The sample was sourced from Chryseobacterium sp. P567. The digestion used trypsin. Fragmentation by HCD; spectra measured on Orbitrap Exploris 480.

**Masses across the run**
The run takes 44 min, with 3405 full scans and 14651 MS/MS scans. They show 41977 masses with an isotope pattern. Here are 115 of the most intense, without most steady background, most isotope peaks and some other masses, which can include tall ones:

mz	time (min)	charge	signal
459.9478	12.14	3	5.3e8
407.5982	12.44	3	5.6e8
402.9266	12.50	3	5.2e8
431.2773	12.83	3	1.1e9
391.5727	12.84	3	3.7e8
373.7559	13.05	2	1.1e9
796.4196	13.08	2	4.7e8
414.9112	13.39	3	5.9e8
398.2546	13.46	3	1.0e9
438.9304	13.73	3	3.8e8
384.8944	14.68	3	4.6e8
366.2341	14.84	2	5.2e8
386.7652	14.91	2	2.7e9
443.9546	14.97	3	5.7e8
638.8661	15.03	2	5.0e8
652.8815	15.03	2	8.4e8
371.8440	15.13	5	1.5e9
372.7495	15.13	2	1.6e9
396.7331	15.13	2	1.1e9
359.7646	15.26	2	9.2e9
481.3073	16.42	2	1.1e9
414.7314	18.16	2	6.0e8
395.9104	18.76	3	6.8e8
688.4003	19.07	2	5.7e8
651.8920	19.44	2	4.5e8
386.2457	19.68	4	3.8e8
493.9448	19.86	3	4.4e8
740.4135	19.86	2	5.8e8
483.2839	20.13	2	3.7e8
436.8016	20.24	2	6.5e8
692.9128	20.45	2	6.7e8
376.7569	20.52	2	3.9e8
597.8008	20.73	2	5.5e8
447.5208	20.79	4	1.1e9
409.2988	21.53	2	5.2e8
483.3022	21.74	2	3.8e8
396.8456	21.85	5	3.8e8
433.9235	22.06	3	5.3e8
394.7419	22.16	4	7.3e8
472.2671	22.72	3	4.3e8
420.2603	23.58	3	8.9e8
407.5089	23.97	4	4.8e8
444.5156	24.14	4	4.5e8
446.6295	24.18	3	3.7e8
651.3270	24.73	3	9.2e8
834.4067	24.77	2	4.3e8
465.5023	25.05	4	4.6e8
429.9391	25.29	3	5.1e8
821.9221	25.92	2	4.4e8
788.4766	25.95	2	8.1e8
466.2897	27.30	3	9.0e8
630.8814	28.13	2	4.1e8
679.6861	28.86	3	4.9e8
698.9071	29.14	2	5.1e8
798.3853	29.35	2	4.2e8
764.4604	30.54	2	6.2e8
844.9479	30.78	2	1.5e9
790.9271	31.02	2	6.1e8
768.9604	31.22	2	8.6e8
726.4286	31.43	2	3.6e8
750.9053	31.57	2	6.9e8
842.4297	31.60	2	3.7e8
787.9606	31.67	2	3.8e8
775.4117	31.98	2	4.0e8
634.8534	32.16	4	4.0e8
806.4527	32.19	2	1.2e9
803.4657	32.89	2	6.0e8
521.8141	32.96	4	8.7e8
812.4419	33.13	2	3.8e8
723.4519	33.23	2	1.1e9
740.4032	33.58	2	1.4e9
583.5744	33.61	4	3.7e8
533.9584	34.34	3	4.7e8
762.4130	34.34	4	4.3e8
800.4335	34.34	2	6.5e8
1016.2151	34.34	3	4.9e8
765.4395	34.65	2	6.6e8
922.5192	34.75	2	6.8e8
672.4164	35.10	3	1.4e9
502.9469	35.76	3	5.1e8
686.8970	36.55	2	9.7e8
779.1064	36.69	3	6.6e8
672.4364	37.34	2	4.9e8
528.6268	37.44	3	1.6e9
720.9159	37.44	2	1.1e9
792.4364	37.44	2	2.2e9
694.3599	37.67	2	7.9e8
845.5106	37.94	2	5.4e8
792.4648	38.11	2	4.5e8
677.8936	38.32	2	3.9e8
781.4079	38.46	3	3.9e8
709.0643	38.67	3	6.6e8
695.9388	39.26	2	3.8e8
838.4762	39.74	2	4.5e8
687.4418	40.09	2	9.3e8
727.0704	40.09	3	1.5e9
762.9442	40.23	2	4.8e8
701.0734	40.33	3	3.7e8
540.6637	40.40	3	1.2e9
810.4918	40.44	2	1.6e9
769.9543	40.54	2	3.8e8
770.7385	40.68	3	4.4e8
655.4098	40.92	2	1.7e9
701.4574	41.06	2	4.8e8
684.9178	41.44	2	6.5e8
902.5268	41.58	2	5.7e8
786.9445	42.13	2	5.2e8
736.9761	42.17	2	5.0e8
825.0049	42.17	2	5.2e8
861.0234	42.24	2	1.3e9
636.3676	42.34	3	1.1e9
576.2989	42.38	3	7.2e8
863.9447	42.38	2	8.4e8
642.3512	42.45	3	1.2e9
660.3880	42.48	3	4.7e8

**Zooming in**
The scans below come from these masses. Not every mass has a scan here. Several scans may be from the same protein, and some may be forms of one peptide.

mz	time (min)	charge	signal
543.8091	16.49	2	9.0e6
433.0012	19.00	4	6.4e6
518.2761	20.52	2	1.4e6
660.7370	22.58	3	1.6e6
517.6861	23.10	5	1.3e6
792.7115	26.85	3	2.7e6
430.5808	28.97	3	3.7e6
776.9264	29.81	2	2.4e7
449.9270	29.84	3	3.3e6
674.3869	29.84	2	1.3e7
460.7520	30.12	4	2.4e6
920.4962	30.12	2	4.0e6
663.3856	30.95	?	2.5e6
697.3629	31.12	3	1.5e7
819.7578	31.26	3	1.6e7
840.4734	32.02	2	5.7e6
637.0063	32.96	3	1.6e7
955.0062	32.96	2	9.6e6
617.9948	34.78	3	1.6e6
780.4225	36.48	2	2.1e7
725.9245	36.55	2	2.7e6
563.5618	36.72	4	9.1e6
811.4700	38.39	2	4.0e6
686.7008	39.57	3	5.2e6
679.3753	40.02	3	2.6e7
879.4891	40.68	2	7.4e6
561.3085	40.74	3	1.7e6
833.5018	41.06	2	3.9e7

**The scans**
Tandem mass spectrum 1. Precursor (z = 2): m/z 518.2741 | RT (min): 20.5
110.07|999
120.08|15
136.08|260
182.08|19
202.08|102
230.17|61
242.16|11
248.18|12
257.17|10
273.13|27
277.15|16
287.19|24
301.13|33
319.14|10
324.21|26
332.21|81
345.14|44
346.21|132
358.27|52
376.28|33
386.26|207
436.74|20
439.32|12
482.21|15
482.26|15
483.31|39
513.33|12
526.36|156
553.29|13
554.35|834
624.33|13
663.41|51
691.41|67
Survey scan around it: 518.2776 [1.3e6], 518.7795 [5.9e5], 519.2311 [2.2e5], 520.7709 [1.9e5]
Labelled peaks:
  110.07 immonium H
  136.08 immonium Y
  182.08 y1
  230.17 cleaved tag
  273.13 int. HY-CO
  287.19 b1
  301.13 int. HY
  345.14 y2
  346.21 b5++
  358.27 a2
  386.26 b2
  482.21 y3
  483.31 b3
  526.36 a4
  554.35 b4
  663.41 a5
  691.41 b5
Call: (tmt)-GVPAHYY, probability 95%
Source protein: Tetratricopeptide repeat protein (EU348_01945, A0A411DI06, Chryseobacterium indologenes)

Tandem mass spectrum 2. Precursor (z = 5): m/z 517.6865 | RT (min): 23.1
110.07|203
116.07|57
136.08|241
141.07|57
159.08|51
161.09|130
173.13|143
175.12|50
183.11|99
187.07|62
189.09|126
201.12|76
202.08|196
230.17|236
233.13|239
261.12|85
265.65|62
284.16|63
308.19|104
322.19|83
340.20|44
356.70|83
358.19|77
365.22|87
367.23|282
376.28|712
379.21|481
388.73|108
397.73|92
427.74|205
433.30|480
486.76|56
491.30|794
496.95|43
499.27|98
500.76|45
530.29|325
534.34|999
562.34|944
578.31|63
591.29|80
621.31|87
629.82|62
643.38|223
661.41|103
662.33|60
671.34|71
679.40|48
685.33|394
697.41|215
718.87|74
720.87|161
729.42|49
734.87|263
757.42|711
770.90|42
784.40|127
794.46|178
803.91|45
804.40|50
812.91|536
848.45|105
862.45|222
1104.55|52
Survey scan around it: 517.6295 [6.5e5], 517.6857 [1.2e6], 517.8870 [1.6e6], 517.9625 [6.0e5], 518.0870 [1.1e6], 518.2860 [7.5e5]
Labelled peaks:
  110.07 immonium H
  161.09 a2
  189.09 b2
  230.17 cleaved tag
  284.16 b3-H2O
  376.28 y1
  491.30 y2
  562.34 y3
  621.31 b11++
  661.41 y4
  685.33 b12++
  734.87 b13++
  784.40 b14++
  803.91 b15-H2O++
  804.40 b15-NH3++
  812.91 b15++
  862.45 b16++
  1104.55 b10
Call: TSLEAIHQSHHQVVGVVTVADK(tmt), probability 99%
Source protein: Methionyl-tRNA formyltransferase (fmt, A0A411DK59, Chryseobacterium indologenes)

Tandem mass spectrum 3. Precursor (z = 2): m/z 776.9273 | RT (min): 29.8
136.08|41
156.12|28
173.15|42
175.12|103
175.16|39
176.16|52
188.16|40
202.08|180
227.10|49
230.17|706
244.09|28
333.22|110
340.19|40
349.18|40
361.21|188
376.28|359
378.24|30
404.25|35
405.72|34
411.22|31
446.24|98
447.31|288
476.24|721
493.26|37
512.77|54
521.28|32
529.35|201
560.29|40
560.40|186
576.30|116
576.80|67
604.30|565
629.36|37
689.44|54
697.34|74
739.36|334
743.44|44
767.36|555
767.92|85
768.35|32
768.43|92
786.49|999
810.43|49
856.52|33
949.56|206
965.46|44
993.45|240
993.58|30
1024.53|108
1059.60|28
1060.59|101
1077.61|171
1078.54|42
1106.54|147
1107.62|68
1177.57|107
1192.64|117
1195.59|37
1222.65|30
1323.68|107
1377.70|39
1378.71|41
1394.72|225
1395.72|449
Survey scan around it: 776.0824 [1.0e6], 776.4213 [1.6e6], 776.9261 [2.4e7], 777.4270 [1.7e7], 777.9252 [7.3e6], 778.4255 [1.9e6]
Labelled peaks:
  175.12 y1
  230.17 cleaved tag
  405.72 b5++
  446.24 b2
  512.77 b7++
  529.35 y4
  560.29 b3
  576.80 b8++
  697.34 b4
  743.44 y6
  810.43 b5
  856.52 y7
  993.58 y8
  1024.53 b7
  1107.62 y9
  1222.65 y10
Call: (tmt)-TDNHIVDQLIR, probability 80%
Source protein: PglZ domain-containing protein (EU348_04975, A0A411DJM0, Chryseobacterium indologenes), if the peptide is right

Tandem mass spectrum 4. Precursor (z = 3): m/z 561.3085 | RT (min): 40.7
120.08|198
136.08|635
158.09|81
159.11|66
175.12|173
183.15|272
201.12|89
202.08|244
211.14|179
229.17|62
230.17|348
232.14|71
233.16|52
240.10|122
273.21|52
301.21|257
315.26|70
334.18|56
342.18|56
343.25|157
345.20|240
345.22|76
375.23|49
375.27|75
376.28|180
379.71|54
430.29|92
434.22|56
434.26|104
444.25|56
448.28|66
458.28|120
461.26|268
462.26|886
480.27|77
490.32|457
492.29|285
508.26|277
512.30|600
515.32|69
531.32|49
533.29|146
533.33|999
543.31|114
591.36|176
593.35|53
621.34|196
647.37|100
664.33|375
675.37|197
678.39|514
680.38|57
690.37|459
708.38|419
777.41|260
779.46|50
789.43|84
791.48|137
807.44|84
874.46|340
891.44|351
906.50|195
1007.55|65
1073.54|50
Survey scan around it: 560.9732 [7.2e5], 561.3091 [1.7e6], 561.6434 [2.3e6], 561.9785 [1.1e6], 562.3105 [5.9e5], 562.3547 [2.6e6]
Labelled peaks:
  120.08 immonium F
  136.08 immonium Y
  158.09 y1-NH3
  175.12 y1
  230.17 cleaved tag
  232.14 y2
  273.21 a1
  301.21 b1
  334.18 int. SVF
  345.22 y3
  492.29 y4
  512.30 b3
  591.36 y5
  647.37 a4
  675.37 b4
  678.39 y6
  791.48 y7
  891.44 b6
  906.50 y8
  1007.55 y9
  1073.54 b8-H2O
Call: (tmt)-APNYTDISVFLGR, probability 99%
Source protein: YaiO family outer membrane beta-barrel protein (yaiO, A0A411DL75, Chryseobacterium indologenes)

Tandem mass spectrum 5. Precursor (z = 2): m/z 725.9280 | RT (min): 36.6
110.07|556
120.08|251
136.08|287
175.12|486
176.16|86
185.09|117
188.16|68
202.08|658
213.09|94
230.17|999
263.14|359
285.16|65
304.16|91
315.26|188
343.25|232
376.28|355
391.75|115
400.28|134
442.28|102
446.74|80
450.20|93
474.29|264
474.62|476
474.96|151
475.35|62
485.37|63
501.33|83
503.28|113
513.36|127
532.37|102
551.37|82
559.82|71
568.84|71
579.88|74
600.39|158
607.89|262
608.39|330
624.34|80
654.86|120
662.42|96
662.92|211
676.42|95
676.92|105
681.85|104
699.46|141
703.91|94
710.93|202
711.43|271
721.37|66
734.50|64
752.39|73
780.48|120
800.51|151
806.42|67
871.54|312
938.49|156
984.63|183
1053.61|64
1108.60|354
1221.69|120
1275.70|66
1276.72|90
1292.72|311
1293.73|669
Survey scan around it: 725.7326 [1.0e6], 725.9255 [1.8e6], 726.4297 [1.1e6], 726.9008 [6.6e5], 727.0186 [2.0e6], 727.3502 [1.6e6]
Labelled peaks:
  136.08 immonium Y
  175.12 y1
  230.17 cleaved tag
  304.16 y2
  315.26 a1
  343.25 b1
  400.28 b2
  450.20 y3-NH3
  485.37 a3
  513.36 b3
  600.39 b4
  699.46 b5
  752.39 y6
  800.51 b6
  871.54 b7
  938.49 y8
  984.63 b8
  1108.60 y10
Call: (tmt)-LGLSVTAIYER, probability 99%
Source protein: Lrp/AsnC family transcriptional regulator (EU348_08385, A0A411DLG6, Chryseobacterium indologenes)

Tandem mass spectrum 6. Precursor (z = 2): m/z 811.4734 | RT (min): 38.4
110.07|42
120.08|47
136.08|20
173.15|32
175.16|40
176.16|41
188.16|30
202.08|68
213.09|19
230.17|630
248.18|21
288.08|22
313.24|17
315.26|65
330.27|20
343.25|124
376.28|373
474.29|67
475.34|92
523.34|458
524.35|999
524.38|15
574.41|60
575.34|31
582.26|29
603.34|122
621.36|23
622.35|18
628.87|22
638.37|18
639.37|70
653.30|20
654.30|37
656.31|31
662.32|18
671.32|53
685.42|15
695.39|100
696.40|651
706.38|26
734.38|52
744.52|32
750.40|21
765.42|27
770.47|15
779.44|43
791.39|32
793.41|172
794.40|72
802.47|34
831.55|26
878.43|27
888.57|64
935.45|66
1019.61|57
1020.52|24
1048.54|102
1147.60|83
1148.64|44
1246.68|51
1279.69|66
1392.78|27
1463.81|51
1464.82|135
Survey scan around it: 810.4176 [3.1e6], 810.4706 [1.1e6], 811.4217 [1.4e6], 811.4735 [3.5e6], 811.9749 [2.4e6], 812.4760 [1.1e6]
Labelled peaks:
  230.17 cleaved tag
  315.26 a1
  343.25 b1
  376.28 y1
  474.29 b2
  475.34 y2
  574.41 y3
  575.34 a3
  603.34 b3
  706.38 a4
  734.38 b4
  744.52 y5
  791.39 b5
  802.47 p-H2O++
  831.55 y6
  878.43 b6
  888.57 y7
  935.45 b7
  1019.61 y8
  1048.54 b8
  1147.60 b9
  1246.68 b10
  1279.69 y10
Call: (tmt)-LMEMGSGLVVK(tmt), probability 99%
Source protein: Methionyl-tRNA formyltransferase (fmt, A0A411DK59, Chryseobacterium indologenes)

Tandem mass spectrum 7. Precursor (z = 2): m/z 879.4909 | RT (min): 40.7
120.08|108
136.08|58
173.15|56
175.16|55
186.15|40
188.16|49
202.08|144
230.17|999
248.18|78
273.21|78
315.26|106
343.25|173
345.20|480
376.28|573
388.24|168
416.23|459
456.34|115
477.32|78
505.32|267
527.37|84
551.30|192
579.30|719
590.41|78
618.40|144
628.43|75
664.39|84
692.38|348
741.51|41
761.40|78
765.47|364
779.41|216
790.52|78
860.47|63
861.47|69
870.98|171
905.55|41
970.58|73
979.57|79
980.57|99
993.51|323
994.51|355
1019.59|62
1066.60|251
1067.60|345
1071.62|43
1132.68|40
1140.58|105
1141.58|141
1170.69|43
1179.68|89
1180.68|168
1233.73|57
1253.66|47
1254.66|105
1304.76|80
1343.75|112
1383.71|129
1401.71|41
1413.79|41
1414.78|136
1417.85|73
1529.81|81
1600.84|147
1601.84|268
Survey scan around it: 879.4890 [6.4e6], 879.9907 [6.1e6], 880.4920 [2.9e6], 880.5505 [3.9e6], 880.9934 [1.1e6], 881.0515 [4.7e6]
Labelled peaks:
  120.08 immonium F
  136.08 immonium Y
  230.17 cleaved tag
  345.20 b1
  376.28 y1
  388.24 a2
  416.23 b2
  505.32 y2
  551.30 a3
  579.30 b3
  618.40 y3
  664.39 a4
  692.38 b4
  761.40 b5-H2O
  765.47 y4
  779.41 b5
  860.47 b6-H2O
  861.47 b6-H2O M+1
  870.98 p-NH3++
  979.57 y6
  993.51 b7
  994.51 b7 M+1
  1066.60 y7
  1140.58 b8
  1141.58 b8 M+1
  1179.68 y8
  1253.66 b9
  1413.79 y10
Call: (tmt)-DAYISVDFLEK(tmt), probability 99%
Source protein: Gfo/Idh/MocA family oxidoreductase (EG352_06145, A0A1Z3W1Z0, Chryseobacterium indologenes)

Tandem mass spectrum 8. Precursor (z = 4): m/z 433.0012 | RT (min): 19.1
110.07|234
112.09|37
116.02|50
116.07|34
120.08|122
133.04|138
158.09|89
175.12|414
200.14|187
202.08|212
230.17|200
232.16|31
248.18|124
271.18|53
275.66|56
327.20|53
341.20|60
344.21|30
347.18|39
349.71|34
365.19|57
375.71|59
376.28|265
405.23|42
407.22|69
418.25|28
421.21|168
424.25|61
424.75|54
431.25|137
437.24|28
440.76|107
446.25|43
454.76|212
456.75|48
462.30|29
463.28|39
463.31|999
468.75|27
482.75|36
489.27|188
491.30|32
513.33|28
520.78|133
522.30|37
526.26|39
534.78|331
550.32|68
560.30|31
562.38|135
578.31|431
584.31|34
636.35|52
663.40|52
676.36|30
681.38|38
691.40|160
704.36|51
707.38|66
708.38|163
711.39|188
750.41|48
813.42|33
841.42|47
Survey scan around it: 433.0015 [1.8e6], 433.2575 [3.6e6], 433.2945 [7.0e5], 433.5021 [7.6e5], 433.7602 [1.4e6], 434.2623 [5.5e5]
Labelled peaks:
  110.07 immonium H
  133.04 immonium C(cam)
  230.17 cleaved tag
  232.16 y2++
  344.21 b1
  376.28 y1
  405.23 b6++
  446.25 b7-NH3++
  454.76 b7++
  463.31 y2
  526.26 b8-NH3++
  534.78 b8++
  562.38 y3
  584.31 b9++
Call: (tmt)-NIHASGVC(cam)VVSK(tmt), probability 98%
Source protein: Gfo/Idh/MocA family oxidoreductase (EG352_06145, A0A1Z3W1Z0, Chryseobacterium indologenes)

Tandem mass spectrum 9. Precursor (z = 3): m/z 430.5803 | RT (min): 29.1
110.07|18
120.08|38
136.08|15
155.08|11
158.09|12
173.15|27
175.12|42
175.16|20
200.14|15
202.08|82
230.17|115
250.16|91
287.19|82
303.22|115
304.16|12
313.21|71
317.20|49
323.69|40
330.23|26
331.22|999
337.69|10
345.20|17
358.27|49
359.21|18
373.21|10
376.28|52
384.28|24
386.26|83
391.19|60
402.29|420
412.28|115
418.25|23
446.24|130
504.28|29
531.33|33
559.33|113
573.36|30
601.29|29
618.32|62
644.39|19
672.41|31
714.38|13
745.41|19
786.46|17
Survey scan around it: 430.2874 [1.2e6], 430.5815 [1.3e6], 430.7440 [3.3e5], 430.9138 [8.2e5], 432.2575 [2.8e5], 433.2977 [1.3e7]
Labelled peaks:
  158.09 y1-NH3
  175.12 y1
  230.17 cleaved tag
  304.16 y2
  317.20 b1
  391.19 y3
  418.25 a2
  446.24 b2
  504.28 y4
  531.33 a3
  559.33 b3
  601.29 y5-NH3
  618.32 y5
  672.41 b4
  714.38 y6-NH3
  786.46 b5
Call: (tmt)-SELLNISER, probability 99%
Source protein: DUF4286 family protein (EU348_02735, A0A411DID8, Chryseobacterium indologenes)

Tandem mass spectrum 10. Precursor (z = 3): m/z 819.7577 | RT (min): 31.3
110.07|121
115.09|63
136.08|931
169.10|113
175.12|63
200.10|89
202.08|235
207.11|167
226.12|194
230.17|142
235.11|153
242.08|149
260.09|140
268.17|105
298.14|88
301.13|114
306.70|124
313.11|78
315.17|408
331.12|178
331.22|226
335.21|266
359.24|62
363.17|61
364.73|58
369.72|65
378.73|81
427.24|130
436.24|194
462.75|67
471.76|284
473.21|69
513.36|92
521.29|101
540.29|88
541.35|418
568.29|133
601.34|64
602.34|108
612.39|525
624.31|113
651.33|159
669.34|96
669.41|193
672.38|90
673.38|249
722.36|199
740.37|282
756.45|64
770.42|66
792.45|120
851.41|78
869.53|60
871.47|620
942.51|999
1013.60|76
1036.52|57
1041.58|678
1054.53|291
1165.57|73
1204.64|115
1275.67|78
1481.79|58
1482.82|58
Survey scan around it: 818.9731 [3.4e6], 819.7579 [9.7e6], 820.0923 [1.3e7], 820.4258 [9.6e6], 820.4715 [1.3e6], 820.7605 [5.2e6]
Labelled peaks:
  110.07 immonium H
  136.08 immonium Y
  169.10 int. PA
  200.10 y2-H2O
  207.11 int. YA-CO
  226.12 int. QP
  230.17 cleaved tag
  235.11 int. YA
  242.08 int. GSD-H2O
  260.09 int. GSD
  268.17 int. PAV
  298.14 y3-NH3
  301.13 int. YH
  315.17 y3
  331.12 int. AGSD
  331.22 b1
  363.17 int. YAQ
  473.21 int. YHTA
  513.36 a3
  541.35 b3
  568.29 int. PAVYH
  612.39 b4
  624.31 y6
  669.34 int. PAVYHT
  669.41 b5
  756.45 b6
  851.41 y16++
  871.47 b7
  942.51 b8
  1041.58 b9
  1054.53 y10
  1165.57 y11-NH3
  1204.64 b10
  1275.67 b11
Call: (tmt)-TPLAGSDAVYAQPAVYHTAPQA, probability 99%
Source protein: Biotin carboxyl carrier protein of acetyl-CoA carboxylase (AOB46_19310, A0A0N0ZSQ7, Chryseobacterium indologenes)

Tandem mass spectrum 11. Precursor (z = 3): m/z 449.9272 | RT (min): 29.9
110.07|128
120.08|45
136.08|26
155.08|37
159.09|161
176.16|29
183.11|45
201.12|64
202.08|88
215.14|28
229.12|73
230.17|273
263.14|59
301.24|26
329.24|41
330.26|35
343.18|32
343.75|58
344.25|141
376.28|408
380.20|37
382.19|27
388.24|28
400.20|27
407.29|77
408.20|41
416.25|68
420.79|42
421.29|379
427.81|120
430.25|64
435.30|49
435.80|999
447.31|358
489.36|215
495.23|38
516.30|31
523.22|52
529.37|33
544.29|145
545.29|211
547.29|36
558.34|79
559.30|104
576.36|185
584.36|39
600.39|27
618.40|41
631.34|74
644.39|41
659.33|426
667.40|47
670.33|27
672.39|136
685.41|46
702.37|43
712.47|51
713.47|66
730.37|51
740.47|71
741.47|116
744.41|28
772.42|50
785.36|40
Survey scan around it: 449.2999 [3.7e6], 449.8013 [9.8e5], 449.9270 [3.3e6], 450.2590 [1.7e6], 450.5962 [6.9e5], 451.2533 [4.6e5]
Labelled peaks:
  159.09 immonium W
  230.17 cleaved tag
  376.28 y1
  430.25 b2
  489.36 y2
  516.30 a3
  544.29 b3
  600.39 y3-H2O
  618.40 y3
  702.37 a4
  730.37 b4
Call: (tmt)-AENWELK(tmt), probability 95%
Source protein: TetR/AcrR family transcriptional regulator (EU348_20005, A0A411DSJ3, Chryseobacterium indologenes)

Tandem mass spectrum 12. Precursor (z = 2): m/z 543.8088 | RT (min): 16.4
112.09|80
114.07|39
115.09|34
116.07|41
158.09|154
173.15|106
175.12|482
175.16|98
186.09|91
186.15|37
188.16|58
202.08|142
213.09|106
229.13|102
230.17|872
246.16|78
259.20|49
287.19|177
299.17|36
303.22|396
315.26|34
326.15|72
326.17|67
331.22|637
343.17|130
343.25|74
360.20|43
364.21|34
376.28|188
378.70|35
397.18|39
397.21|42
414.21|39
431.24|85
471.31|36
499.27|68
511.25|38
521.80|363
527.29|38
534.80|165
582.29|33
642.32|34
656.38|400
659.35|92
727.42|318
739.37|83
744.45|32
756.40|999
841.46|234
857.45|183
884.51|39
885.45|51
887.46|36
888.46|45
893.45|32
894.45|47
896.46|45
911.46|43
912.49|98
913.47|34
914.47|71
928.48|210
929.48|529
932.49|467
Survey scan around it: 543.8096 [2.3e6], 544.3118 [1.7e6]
Labelled peaks:
  112.09 immonium R-NH3
  158.09 y1-NH3
  175.12 y1
  186.09 int. AN
  213.09 int. PD
  229.13 y2-NH3
  230.17 cleaved tag
  246.16 y2
  299.17 int. IAN
  303.22 a1
  326.17 int. PDI
  331.22 b1
  343.17 y3-NH3
  360.20 y3
  378.70 y7++
  414.21 y4-NH3
  431.24 y4
  511.25 int. PDIAN
  527.29 y5-NH3
  534.80 p-H2O++
  582.29 int. PDIANA
  642.32 y6-NH3
  656.38 b4
  659.35 y6
  727.42 b5
  739.37 y7-NH3
  756.40 y7
  841.46 b6
  884.51 a7
  912.49 b7
Call: (tmt)-TPDIANAR, probability 99%
Source protein: Gfo/Idh/MocA family oxidoreductase (EG352_06145, A0A1Z3W1Z0, Chryseobacterium indologenes)

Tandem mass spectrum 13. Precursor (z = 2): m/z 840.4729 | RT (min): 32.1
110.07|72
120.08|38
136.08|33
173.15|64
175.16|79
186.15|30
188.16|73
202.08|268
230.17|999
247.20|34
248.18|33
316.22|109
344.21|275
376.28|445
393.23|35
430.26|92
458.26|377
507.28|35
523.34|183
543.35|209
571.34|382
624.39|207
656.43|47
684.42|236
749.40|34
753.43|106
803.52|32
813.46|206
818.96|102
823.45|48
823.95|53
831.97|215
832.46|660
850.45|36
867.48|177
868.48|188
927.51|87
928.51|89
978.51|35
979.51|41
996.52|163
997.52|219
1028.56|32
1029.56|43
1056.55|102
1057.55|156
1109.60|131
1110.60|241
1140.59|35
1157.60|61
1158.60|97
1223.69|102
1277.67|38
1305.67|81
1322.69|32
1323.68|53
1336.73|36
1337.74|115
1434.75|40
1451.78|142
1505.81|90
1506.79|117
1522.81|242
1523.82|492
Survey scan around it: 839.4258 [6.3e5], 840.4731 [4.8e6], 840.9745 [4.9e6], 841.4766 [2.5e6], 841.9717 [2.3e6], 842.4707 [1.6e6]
Labelled peaks:
  120.08 immonium F
  230.17 cleaved tag
  316.22 a1
  344.21 b1
  376.28 y1
  430.26 a2
  458.26 b2
  523.34 y2
  543.35 a3
  571.34 b3
  624.39 y3
  656.43 a4
  684.42 b4
  753.43 y4
  813.46 b5
  831.97 p-NH3++
  850.45 y5-NH3
  867.48 y5
  868.48 y5 M+1
  927.51 b6
  928.51 b6 M+1
  978.51 y6-H2O
  979.51 y6-H2O M+1
  996.52 y6
  1028.56 a7
  1056.55 b7
  1109.60 y7
  1157.60 b8
  1336.73 y9
Call: (tmt)-NNLLENETFK(tmt), probability 99%
Source protein: YaiO family outer membrane beta-barrel protein (yaiO, A0A411DL75, Chryseobacterium indologenes)

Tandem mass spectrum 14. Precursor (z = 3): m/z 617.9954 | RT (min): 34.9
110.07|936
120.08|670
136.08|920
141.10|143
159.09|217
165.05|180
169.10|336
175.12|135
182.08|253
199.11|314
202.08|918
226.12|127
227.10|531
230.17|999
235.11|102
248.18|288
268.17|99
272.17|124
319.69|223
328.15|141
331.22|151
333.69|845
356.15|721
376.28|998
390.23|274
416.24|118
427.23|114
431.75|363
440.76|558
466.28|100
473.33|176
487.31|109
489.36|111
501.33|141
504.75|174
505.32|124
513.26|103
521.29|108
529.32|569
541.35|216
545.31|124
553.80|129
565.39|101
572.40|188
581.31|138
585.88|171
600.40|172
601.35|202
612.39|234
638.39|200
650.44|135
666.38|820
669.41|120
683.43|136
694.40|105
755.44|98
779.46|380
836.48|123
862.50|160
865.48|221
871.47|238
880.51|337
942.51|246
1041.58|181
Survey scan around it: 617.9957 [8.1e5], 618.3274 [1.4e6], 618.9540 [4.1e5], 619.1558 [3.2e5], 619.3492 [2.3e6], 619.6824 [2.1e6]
Against scan 10, this peptide measures about 605.29 Da lighter. Shared peaks include that scan's b1, b3, b4, b5, b7, b8 and b9.
Labelled peaks:
  136.08 immonium Y
  182.08 y1
  230.17 cleaved tag
  331.22 b1
  541.35 b3
  612.39 b4
  669.41 b5
  871.47 b7
  942.51 b8
  1041.58 b9
Call: (tmt)-TPLAGSDAVYAQPAVY, probability 90%
Source protein: Biotin carboxyl carrier protein of acetyl-CoA carboxylase (AOB46_19310, A0A0N0ZSQ7, Chryseobacterium indologenes)

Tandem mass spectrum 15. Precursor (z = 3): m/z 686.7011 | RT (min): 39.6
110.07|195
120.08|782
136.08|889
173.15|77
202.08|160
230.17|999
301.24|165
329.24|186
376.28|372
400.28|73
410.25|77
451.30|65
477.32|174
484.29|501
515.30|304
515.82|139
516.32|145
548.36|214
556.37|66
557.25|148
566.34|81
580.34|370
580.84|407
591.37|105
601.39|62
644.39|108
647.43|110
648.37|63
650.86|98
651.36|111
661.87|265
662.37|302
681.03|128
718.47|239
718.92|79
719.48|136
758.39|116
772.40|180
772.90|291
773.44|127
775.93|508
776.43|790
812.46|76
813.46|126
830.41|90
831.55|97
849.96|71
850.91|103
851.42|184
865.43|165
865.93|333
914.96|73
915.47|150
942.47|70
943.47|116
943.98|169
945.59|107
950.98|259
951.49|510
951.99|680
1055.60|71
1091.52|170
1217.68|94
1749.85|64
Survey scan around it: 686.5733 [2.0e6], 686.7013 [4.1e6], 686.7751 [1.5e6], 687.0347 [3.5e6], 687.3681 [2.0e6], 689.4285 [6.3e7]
Labelled peaks:
  120.08 immonium F
  230.17 cleaved tag
  301.24 a1
  329.24 b1
  376.28 y1
  400.28 b2
  515.30 b3
  591.37 y3
  650.86 y9++
  651.36 y9++ M+1
  681.03 p-NH3+++
  758.39 b5
  772.40 y11++
  772.90 y11++ M+1
  865.43 y13++
  865.93 y13++ M+1
  945.59 y6
Call: (tmt)-VADNEFADLLQSQK(tmt) with a sodium ion in place of a proton (+21.982 Da) (unlocalised), probability 90%
Source protein: PglZ domain-containing protein (EU348_04975, A0A411DJM0, Chryseobacterium indologenes)

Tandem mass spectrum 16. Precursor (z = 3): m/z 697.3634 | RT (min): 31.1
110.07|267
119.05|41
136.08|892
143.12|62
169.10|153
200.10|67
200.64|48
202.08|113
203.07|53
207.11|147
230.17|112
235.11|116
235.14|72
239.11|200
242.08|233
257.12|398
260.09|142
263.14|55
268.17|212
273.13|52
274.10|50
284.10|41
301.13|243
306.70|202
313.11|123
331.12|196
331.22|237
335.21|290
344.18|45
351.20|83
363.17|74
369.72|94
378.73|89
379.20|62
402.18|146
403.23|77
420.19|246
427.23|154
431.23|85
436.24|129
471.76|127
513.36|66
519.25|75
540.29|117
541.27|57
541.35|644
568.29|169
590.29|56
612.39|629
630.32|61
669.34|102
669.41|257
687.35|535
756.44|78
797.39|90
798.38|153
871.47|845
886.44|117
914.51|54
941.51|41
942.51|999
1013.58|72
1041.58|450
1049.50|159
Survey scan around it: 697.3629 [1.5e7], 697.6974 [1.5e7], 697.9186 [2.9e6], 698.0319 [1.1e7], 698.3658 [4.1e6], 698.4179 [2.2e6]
Relative to scan 14, this peptide measures about 238.10 Da heavier. Shared peaks include scan 14's b1, b3, b4, b5, b7, b8 and b9. Moved by the same mass: scan 14's y1 to 420.19 (y3 here).
Labelled peaks:
  110.07 immonium H
  136.08 immonium Y
  169.10 int. PA
  200.10 int. AQ
  203.07 int. SD
  207.11 int. YA-CO
  230.17 cleaved tag
  235.11 int. YA
  235.14 int. VY-CO
  239.11 y2-H2O
  242.08 int. GSD-H2O
  257.12 y2
  260.09 int. GSD
  263.14 int. VY
  268.17 int. PAV
  273.13 int. YH-CO
  274.10 int. SDA
  301.13 int. YH
  331.12 int. AGSD
  331.22 b1
  344.18 y6++
  363.17 int. YAQ
  402.18 y3-H2O
  420.19 y3
  431.23 int. PAVY
  513.36 a3
  519.25 y4
  541.35 b3
  568.29 int. PAVYH
  590.29 y5
  612.39 b4
  669.34 y6-H2O
  669.41 b5
  687.35 y6
  756.44 b6
  797.39 y7-H2O
  798.38 y7-NH3
  871.47 b7
  886.44 y8
  914.51 a8
  942.51 b8
  1013.58 a9
  1041.58 b9
  1049.50 y9
Call: (tmt)-TPLAGSDAVYAQPAVYHT, probability 99%
Source protein: Biotin carboxyl carrier protein of acetyl-CoA carboxylase (AOB46_19310, A0A0N0ZSQ7, Chryseobacterium indologenes)

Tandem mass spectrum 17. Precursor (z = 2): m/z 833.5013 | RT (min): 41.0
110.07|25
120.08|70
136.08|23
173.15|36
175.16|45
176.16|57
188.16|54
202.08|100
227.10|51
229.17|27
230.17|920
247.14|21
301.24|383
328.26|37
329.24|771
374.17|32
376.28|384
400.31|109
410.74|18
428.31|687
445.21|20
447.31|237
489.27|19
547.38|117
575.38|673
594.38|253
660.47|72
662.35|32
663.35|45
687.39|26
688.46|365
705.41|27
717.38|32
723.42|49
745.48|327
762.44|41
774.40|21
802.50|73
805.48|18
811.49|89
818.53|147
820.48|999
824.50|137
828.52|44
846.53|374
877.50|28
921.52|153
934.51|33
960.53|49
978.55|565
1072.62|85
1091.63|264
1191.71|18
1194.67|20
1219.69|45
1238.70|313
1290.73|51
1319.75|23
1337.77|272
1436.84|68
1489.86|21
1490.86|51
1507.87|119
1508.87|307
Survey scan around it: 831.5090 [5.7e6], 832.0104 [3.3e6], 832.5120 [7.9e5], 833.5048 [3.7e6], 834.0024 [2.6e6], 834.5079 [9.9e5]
Labelled peaks:
  120.08 immonium F
  227.10 int. PE
  230.17 cleaved tag
  247.14 int. VF
  301.24 a1
  329.24 b1
  374.17 int. PEF
  376.28 y1
  400.31 a2
  410.74 y5++
  428.31 b2
  445.21 int. PEFA
  447.31 y2
  547.38 a3
  575.38 b3
  594.38 y3
  660.47 a4
  688.46 b4
  705.41 y4-H2O
  723.42 y4
  745.48 b5
  818.53 a6
  820.48 y5
  824.50 p-H2O++
  828.52 b6-H2O
  846.53 b6
  921.52 y6
  960.53 y7-H2O
  978.55 y7
  1072.62 b8
  1091.63 y8
  1219.69 b9
  1238.70 y9
  1290.73 b10
  1319.75 y10-H2O
  1337.77 y10
Call: (tmt)-VVFLGTPEFAK(tmt), probability 99%
Source protein: Methionyl-tRNA formyltransferase (fmt, A0A411DK59, Chryseobacterium indologenes)

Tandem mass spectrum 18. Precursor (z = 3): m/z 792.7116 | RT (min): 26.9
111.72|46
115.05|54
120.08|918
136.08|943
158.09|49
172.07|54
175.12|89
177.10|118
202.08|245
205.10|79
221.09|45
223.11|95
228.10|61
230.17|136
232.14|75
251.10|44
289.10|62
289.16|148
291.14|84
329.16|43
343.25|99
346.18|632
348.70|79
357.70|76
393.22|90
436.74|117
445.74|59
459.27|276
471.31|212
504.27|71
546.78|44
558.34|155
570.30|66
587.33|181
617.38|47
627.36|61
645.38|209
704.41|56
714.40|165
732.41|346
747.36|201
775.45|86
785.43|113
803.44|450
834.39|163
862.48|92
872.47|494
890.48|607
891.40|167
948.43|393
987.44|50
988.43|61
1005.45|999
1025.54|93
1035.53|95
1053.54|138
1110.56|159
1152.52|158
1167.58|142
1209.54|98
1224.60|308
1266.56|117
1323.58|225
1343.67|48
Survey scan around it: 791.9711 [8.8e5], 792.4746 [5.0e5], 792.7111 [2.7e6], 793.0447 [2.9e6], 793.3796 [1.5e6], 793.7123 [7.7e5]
Labelled peaks:
  115.05 int. GG
  120.08 immonium F
  136.08 immonium Y
  158.09 y1-NH3
  172.07 int. GGG
  175.12 y1
  177.10 int. GF-CO
  205.10 int. GF
  221.09 int. YG
  223.11 int. SY-CO
  230.17 cleaved tag
  232.14 y2
  251.10 int. SY
  289.10 int. C(cam)Q
  289.16 y3
  329.16 y4-NH3
  343.25 b1
  346.18 y4
  459.27 y5
  471.31 b2
  558.34 b3
  570.30 y6-NH3
  587.33 y6
  617.38 a4
  627.36 b4-H2O
  645.38 b4
  704.41 a5
  714.40 b5-H2O
  732.41 b5
  747.36 y7
  775.45 a6
  785.43 b6-H2O
  803.44 b6
  834.39 y8
  862.48 a7
  872.47 b7-H2O
  890.48 b7
  891.40 y9
  948.43 y10
  987.44 y11-H2O
  988.43 y11-NH3
  1005.45 y11
  1025.54 a8
  1035.53 b8-H2O
  1053.54 b8
  1110.56 b9
  1152.52 y12
  1167.58 b10
  1209.54 y13
  1224.60 b11
  1266.56 y14
  1323.58 y15
Call: (tmt)-LQSSSASYGGGFGGGSC(cam)QLGGGR, probability 99%

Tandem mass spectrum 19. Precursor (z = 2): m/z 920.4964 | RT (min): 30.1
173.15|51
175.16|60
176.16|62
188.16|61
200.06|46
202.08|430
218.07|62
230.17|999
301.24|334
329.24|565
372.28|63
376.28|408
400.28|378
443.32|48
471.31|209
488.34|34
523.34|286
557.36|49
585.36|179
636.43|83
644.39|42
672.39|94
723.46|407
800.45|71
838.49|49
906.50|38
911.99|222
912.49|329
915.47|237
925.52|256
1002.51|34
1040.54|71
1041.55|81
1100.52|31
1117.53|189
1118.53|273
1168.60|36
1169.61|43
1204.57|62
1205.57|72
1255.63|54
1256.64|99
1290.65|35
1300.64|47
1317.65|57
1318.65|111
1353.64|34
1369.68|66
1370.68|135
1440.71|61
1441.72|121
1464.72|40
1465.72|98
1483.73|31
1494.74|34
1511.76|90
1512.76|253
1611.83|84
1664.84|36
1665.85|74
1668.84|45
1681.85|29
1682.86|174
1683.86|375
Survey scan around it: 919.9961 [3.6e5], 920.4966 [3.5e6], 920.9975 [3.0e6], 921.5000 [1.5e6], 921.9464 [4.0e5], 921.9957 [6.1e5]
Labelled peaks:
  230.17 cleaved tag
  301.24 a1
  329.24 b1
  372.28 a2
  376.28 y1
  400.28 b2
  443.32 a3
  471.31 b3
  523.34 y2
  557.36 a4
  585.36 b4
  636.43 y3
  644.39 a5
  672.39 b5
  723.46 y4
  800.45 b6
  838.49 y5
  911.99 p-NH3++
  912.49 p-NH3++ M+1
  915.47 b7
  925.52 y6
  1002.51 b8
  1040.54 y7
  1041.55 y7 M+1
  1100.52 b9-NH3
  1117.53 b9
  1168.60 y8
  1169.61 y8 M+1
  1204.57 b10
  1205.57 b10 M+1
  1255.63 y9
  1317.65 b11
  1369.68 y10
  1440.71 y11
  1464.72 b12
  1494.74 y12-NH3
  1511.76 y12
Call: (tmt)-VAANSQDSDSLFK(tmt), probability 99%
Source protein: Tetratricopeptide repeat protein (EU348_01945, A0A411DI06, Chryseobacterium indologenes)

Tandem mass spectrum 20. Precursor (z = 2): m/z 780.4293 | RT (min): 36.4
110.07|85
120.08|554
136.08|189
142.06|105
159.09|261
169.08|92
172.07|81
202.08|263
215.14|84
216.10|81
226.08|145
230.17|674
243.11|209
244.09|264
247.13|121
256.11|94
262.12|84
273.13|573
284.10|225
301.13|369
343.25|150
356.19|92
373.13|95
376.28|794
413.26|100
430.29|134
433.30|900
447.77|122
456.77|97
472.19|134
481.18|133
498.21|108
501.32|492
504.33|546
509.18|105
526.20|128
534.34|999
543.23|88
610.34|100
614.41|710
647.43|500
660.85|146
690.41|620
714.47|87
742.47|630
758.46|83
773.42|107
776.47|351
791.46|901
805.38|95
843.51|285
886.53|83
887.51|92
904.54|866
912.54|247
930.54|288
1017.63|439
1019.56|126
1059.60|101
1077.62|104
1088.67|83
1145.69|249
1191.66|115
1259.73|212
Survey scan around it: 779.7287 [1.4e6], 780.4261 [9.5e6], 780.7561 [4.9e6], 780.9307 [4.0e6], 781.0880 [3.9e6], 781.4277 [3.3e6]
Labelled peaks:
  159.09 immonium W
  230.17 cleaved tag
  243.11 int. NGA
  273.13 a2
  284.10 b2-NH3
  301.13 b2
  356.19 int. NGAI
  376.28 y1
  472.19 b4
  504.33 y2
  526.20 b5-NH3
  543.23 b5
  690.41 y3
  791.46 y4
  886.53 y5-H2O
  904.54 y5
  1017.63 y6
  1088.67 y7
  1145.69 y8
  1259.73 y9
Call: NWNGAILTWQK(tmt), probability 99%
Source protein: Tetratricopeptide repeat protein (EU348_01945, A0A411DI06, Chryseobacterium indologenes)

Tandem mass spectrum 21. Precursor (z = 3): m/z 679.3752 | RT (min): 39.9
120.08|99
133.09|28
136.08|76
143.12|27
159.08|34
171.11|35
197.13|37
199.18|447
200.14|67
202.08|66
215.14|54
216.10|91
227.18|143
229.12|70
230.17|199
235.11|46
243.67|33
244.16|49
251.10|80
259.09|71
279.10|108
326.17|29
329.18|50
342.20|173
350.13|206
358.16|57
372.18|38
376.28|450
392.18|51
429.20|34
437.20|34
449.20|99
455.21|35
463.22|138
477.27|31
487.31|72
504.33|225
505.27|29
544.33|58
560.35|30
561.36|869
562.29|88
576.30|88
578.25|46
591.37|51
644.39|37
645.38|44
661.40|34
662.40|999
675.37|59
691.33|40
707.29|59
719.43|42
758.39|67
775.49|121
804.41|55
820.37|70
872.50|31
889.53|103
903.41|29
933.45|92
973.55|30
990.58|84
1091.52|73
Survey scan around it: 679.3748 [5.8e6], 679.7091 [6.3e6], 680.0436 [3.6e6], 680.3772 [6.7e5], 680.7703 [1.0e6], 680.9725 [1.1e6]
Against scan 15, this peptide measures about 21.98 Da lighter. Shared peaks include scan 15's b5, y1 and y3.
Labelled peaks:
  120.08 immonium F
  230.17 cleaved tag
  244.16 y2-NH3++
  376.28 y1
  487.31 a3
  504.33 y2
  591.37 y3
  719.43 y4
  758.39 b5
  1091.52 b8
Call: (tmt)-VADNEFADLLQSQK(tmt), probability 90%
Source protein: PglZ domain-containing protein (EU348_04975, A0A411DJM0, Chryseobacterium indologenes)

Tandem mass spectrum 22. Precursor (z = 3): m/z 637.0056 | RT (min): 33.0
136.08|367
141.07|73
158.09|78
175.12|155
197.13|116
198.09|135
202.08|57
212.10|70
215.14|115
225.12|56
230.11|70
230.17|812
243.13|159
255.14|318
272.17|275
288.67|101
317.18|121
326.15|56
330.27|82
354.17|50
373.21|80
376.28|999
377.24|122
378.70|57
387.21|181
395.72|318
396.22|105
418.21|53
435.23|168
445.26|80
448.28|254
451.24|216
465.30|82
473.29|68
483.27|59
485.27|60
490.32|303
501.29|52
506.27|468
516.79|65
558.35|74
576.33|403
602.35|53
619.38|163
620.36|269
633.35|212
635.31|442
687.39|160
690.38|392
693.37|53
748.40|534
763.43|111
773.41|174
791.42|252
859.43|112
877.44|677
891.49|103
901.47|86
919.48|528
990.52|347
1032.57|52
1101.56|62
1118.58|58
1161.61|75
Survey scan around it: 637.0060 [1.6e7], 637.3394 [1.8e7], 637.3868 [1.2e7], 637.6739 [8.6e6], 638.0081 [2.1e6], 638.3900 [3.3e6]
Labelled peaks:
  136.08 immonium Y
  158.09 y1-NH3
  175.12 y1
  212.10 int. TQ-H2O
  215.14 int. IE-CO
  225.12 int. IE-H2O
  230.11 int. TQ
  230.17 cleaved tag
  243.13 int. IE
  255.14 y2-NH3
  272.17 y2
  377.24 b1
  418.21 y3-NH3
  435.23 y3
  448.28 b2
  506.27 y4
  576.33 b3
  633.35 b4
  635.31 y5
  690.38 b5
  748.40 y6
  763.43 a6
  773.41 b6-H2O
  791.42 b6
  859.43 y7-H2O
  877.44 y7
  891.49 a7
  901.47 b7-H2O
  919.48 b7
  990.52 y8
  1032.57 b8
  1101.56 y9-NH3
  1118.58 y9
  1161.61 b9
Call: (tmt)-FAQGGTQIELEAYPR, probability 99%
Source protein: YaiO family outer membrane beta-barrel protein (yaiO, A0A411DL75, Chryseobacterium indologenes)

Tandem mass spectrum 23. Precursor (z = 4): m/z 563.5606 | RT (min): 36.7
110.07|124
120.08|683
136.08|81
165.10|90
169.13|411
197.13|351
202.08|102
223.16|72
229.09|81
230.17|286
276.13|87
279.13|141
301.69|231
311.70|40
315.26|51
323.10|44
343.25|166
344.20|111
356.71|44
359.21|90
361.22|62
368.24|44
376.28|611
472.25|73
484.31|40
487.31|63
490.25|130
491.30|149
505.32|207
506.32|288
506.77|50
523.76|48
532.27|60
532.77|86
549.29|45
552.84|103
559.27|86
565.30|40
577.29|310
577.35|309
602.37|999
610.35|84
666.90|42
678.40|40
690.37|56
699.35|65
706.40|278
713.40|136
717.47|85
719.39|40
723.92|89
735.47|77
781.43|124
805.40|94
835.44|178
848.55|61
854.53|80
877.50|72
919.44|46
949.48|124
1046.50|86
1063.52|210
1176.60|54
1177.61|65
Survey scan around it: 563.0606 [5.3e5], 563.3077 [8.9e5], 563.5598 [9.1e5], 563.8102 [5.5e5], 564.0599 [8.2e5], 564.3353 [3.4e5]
Labelled peaks:
  120.08 immonium F
  136.08 immonium Y
  169.13 int. PV-CO
  197.13 int. PV
  229.09 int. NN
  230.17 cleaved tag
  276.13 int. FQ
  301.69 y3++
  315.26 a1
  343.25 b1
  344.20 int. PVF
  356.71 y4-H2O++
  376.28 y1
  472.25 int. PVFQ
  487.31 y2-H2O
  505.32 y2
  506.32 b2
  577.35 b3
  602.37 y3
  678.40 a4
  706.40 b4
  713.40 y4-NH3
  835.44 b5
  877.50 y5
  949.48 b6
  1046.50 b7-NH3
  1063.52 b7
  1176.60 b8
  1177.61 b8 M+1
Call: (tmt)-IYAEENNIPVFQPEK(tmt) at M+2, probability 99%
Source protein: Methionyl-tRNA formyltransferase (fmt, A0A411DK59, Chryseobacterium indologenes)

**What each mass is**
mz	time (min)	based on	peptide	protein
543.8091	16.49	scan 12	(tmt)-TPDIANAR	Gfo/Idh/MocA family oxidoreductase (A0A1Z3W1Z0)
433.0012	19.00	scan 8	(tmt)-NIHASGVC(cam)VVSK(tmt)	Gfo/Idh/MocA family oxidoreductase (A0A1Z3W1Z0)
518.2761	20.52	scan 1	(tmt)-GVPAHYY	Tetratricopeptide repeat protein (A0A411DI06)
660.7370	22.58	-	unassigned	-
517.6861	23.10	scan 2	TSLEAIHQSHHQVVGVVTVADK(tmt)	fmt
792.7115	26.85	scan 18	(tmt)-LQSSSASYGGGFGGGSC(cam)QLGGGR	-
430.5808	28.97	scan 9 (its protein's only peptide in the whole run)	(tmt)-SELLNISER	DUF4286 family protein (A0A411DID8) (rests on one peptide)
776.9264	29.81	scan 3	(tmt)-TDNHIVDQLIR (uncertain)	PglZ domain-containing protein (A0A411DJM0), if the peptide is right
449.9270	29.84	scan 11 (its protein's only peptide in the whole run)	(tmt)-AENWELK(tmt)	TetR/AcrR family transcriptional regulator (A0A411DSJ3) (rests on one peptide)
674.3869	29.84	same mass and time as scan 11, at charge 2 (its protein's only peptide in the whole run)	(tmt)-AENWELK(tmt)	TetR/AcrR family transcriptional regulator (A0A411DSJ3) (rests on one peptide)
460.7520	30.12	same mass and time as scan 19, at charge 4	(tmt)-VAANSQDSDSLFK(tmt)	Tetratricopeptide repeat protein (A0A411DI06)
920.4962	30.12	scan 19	(tmt)-VAANSQDSDSLFK(tmt)	Tetratricopeptide repeat protein (A0A411DI06)
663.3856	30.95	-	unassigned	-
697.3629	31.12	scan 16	(tmt)-TPLAGSDAVYAQPAVYHT	Biotin carboxyl carrier protein of acetyl-CoA carboxylase (A0A0N0ZSQ7)
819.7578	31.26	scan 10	(tmt)-TPLAGSDAVYAQPAVYHTAPQA	Biotin carboxyl carrier protein of acetyl-CoA carboxylase (A0A0N0ZSQ7)
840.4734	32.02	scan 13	(tmt)-NNLLENETFK(tmt)	yaiO
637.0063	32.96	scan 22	(tmt)-FAQGGTQIELEAYPR	yaiO
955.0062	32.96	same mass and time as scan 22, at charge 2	(tmt)-FAQGGTQIELEAYPR	yaiO
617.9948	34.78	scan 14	(tmt)-TPLAGSDAVYAQPAVY	Biotin carboxyl carrier protein of acetyl-CoA carboxylase (A0A0N0ZSQ7)
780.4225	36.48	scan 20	NWNGAILTWQK(tmt)	Tetratricopeptide repeat protein (A0A411DI06)
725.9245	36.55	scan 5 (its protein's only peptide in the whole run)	(tmt)-LGLSVTAIYER	Lrp/AsnC family transcriptional regulator (A0A411DLG6) (rests on one peptide)
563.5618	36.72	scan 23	(tmt)-IYAEENNIPVFQPEK(tmt) at M+2	fmt
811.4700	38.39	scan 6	(tmt)-LMEMGSGLVVK(tmt)	fmt
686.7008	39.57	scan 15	(tmt)-VADNEFADLLQSQK(tmt) plus a sodium ion in place of a proton (+21.982 Da), site not determined	PglZ domain-containing protein (A0A411DJM0)
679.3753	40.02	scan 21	(tmt)-VADNEFADLLQSQK(tmt)	PglZ domain-containing protein (A0A411DJM0)
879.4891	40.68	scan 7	(tmt)-DAYISVDFLEK(tmt)	Gfo/Idh/MocA family oxidoreductase (A0A1Z3W1Z0)
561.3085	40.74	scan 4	(tmt)-APNYTDISVFLGR	yaiO
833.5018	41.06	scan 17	(tmt)-VVFLGTPEFAK(tmt)	fmt

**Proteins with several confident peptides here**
- Scans 1, 19 and 20: 3 peptides of Tetratricopeptide repeat protein (EU348_01945, A0A411DI06, Chryseobacterium indologenes). These scans cover residues 166-172, 422-434 and 444-454 of its 550 residues.
- Scans 2, 6, 17 and 23: 4 peptides of Methionyl-tRNA formyltransferase (fmt, A0A411DK59, Chryseobacterium indologenes). These scans cover residues 6-38, 53-67 and 170-180 of its 315 residues.
- Scans 4, 13 and 22: 3 peptides of YaiO family outer membrane beta-barrel protein (yaiO, A0A411DL75, Chryseobacterium indologenes). These scans cover residues 56-68, 223-237 and 352-361 of its 411 residues.
- Scans 7, 8 and 12: 3 peptides of Gfo/Idh/MocA family oxidoreductase (EG352_06145, A0A1Z3W1Z0, Chryseobacterium indologenes). These scans cover residues 178-197 and 227-237 of its 320 residues.
- Scans 10, 14 and 16: 3 peptides of Biotin carboxyl carrier protein of acetyl-CoA carboxylase (AOB46_19310, A0A0N0ZSQ7, Chryseobacterium indologenes). These scans cover residues 34-55 of its 161 residues.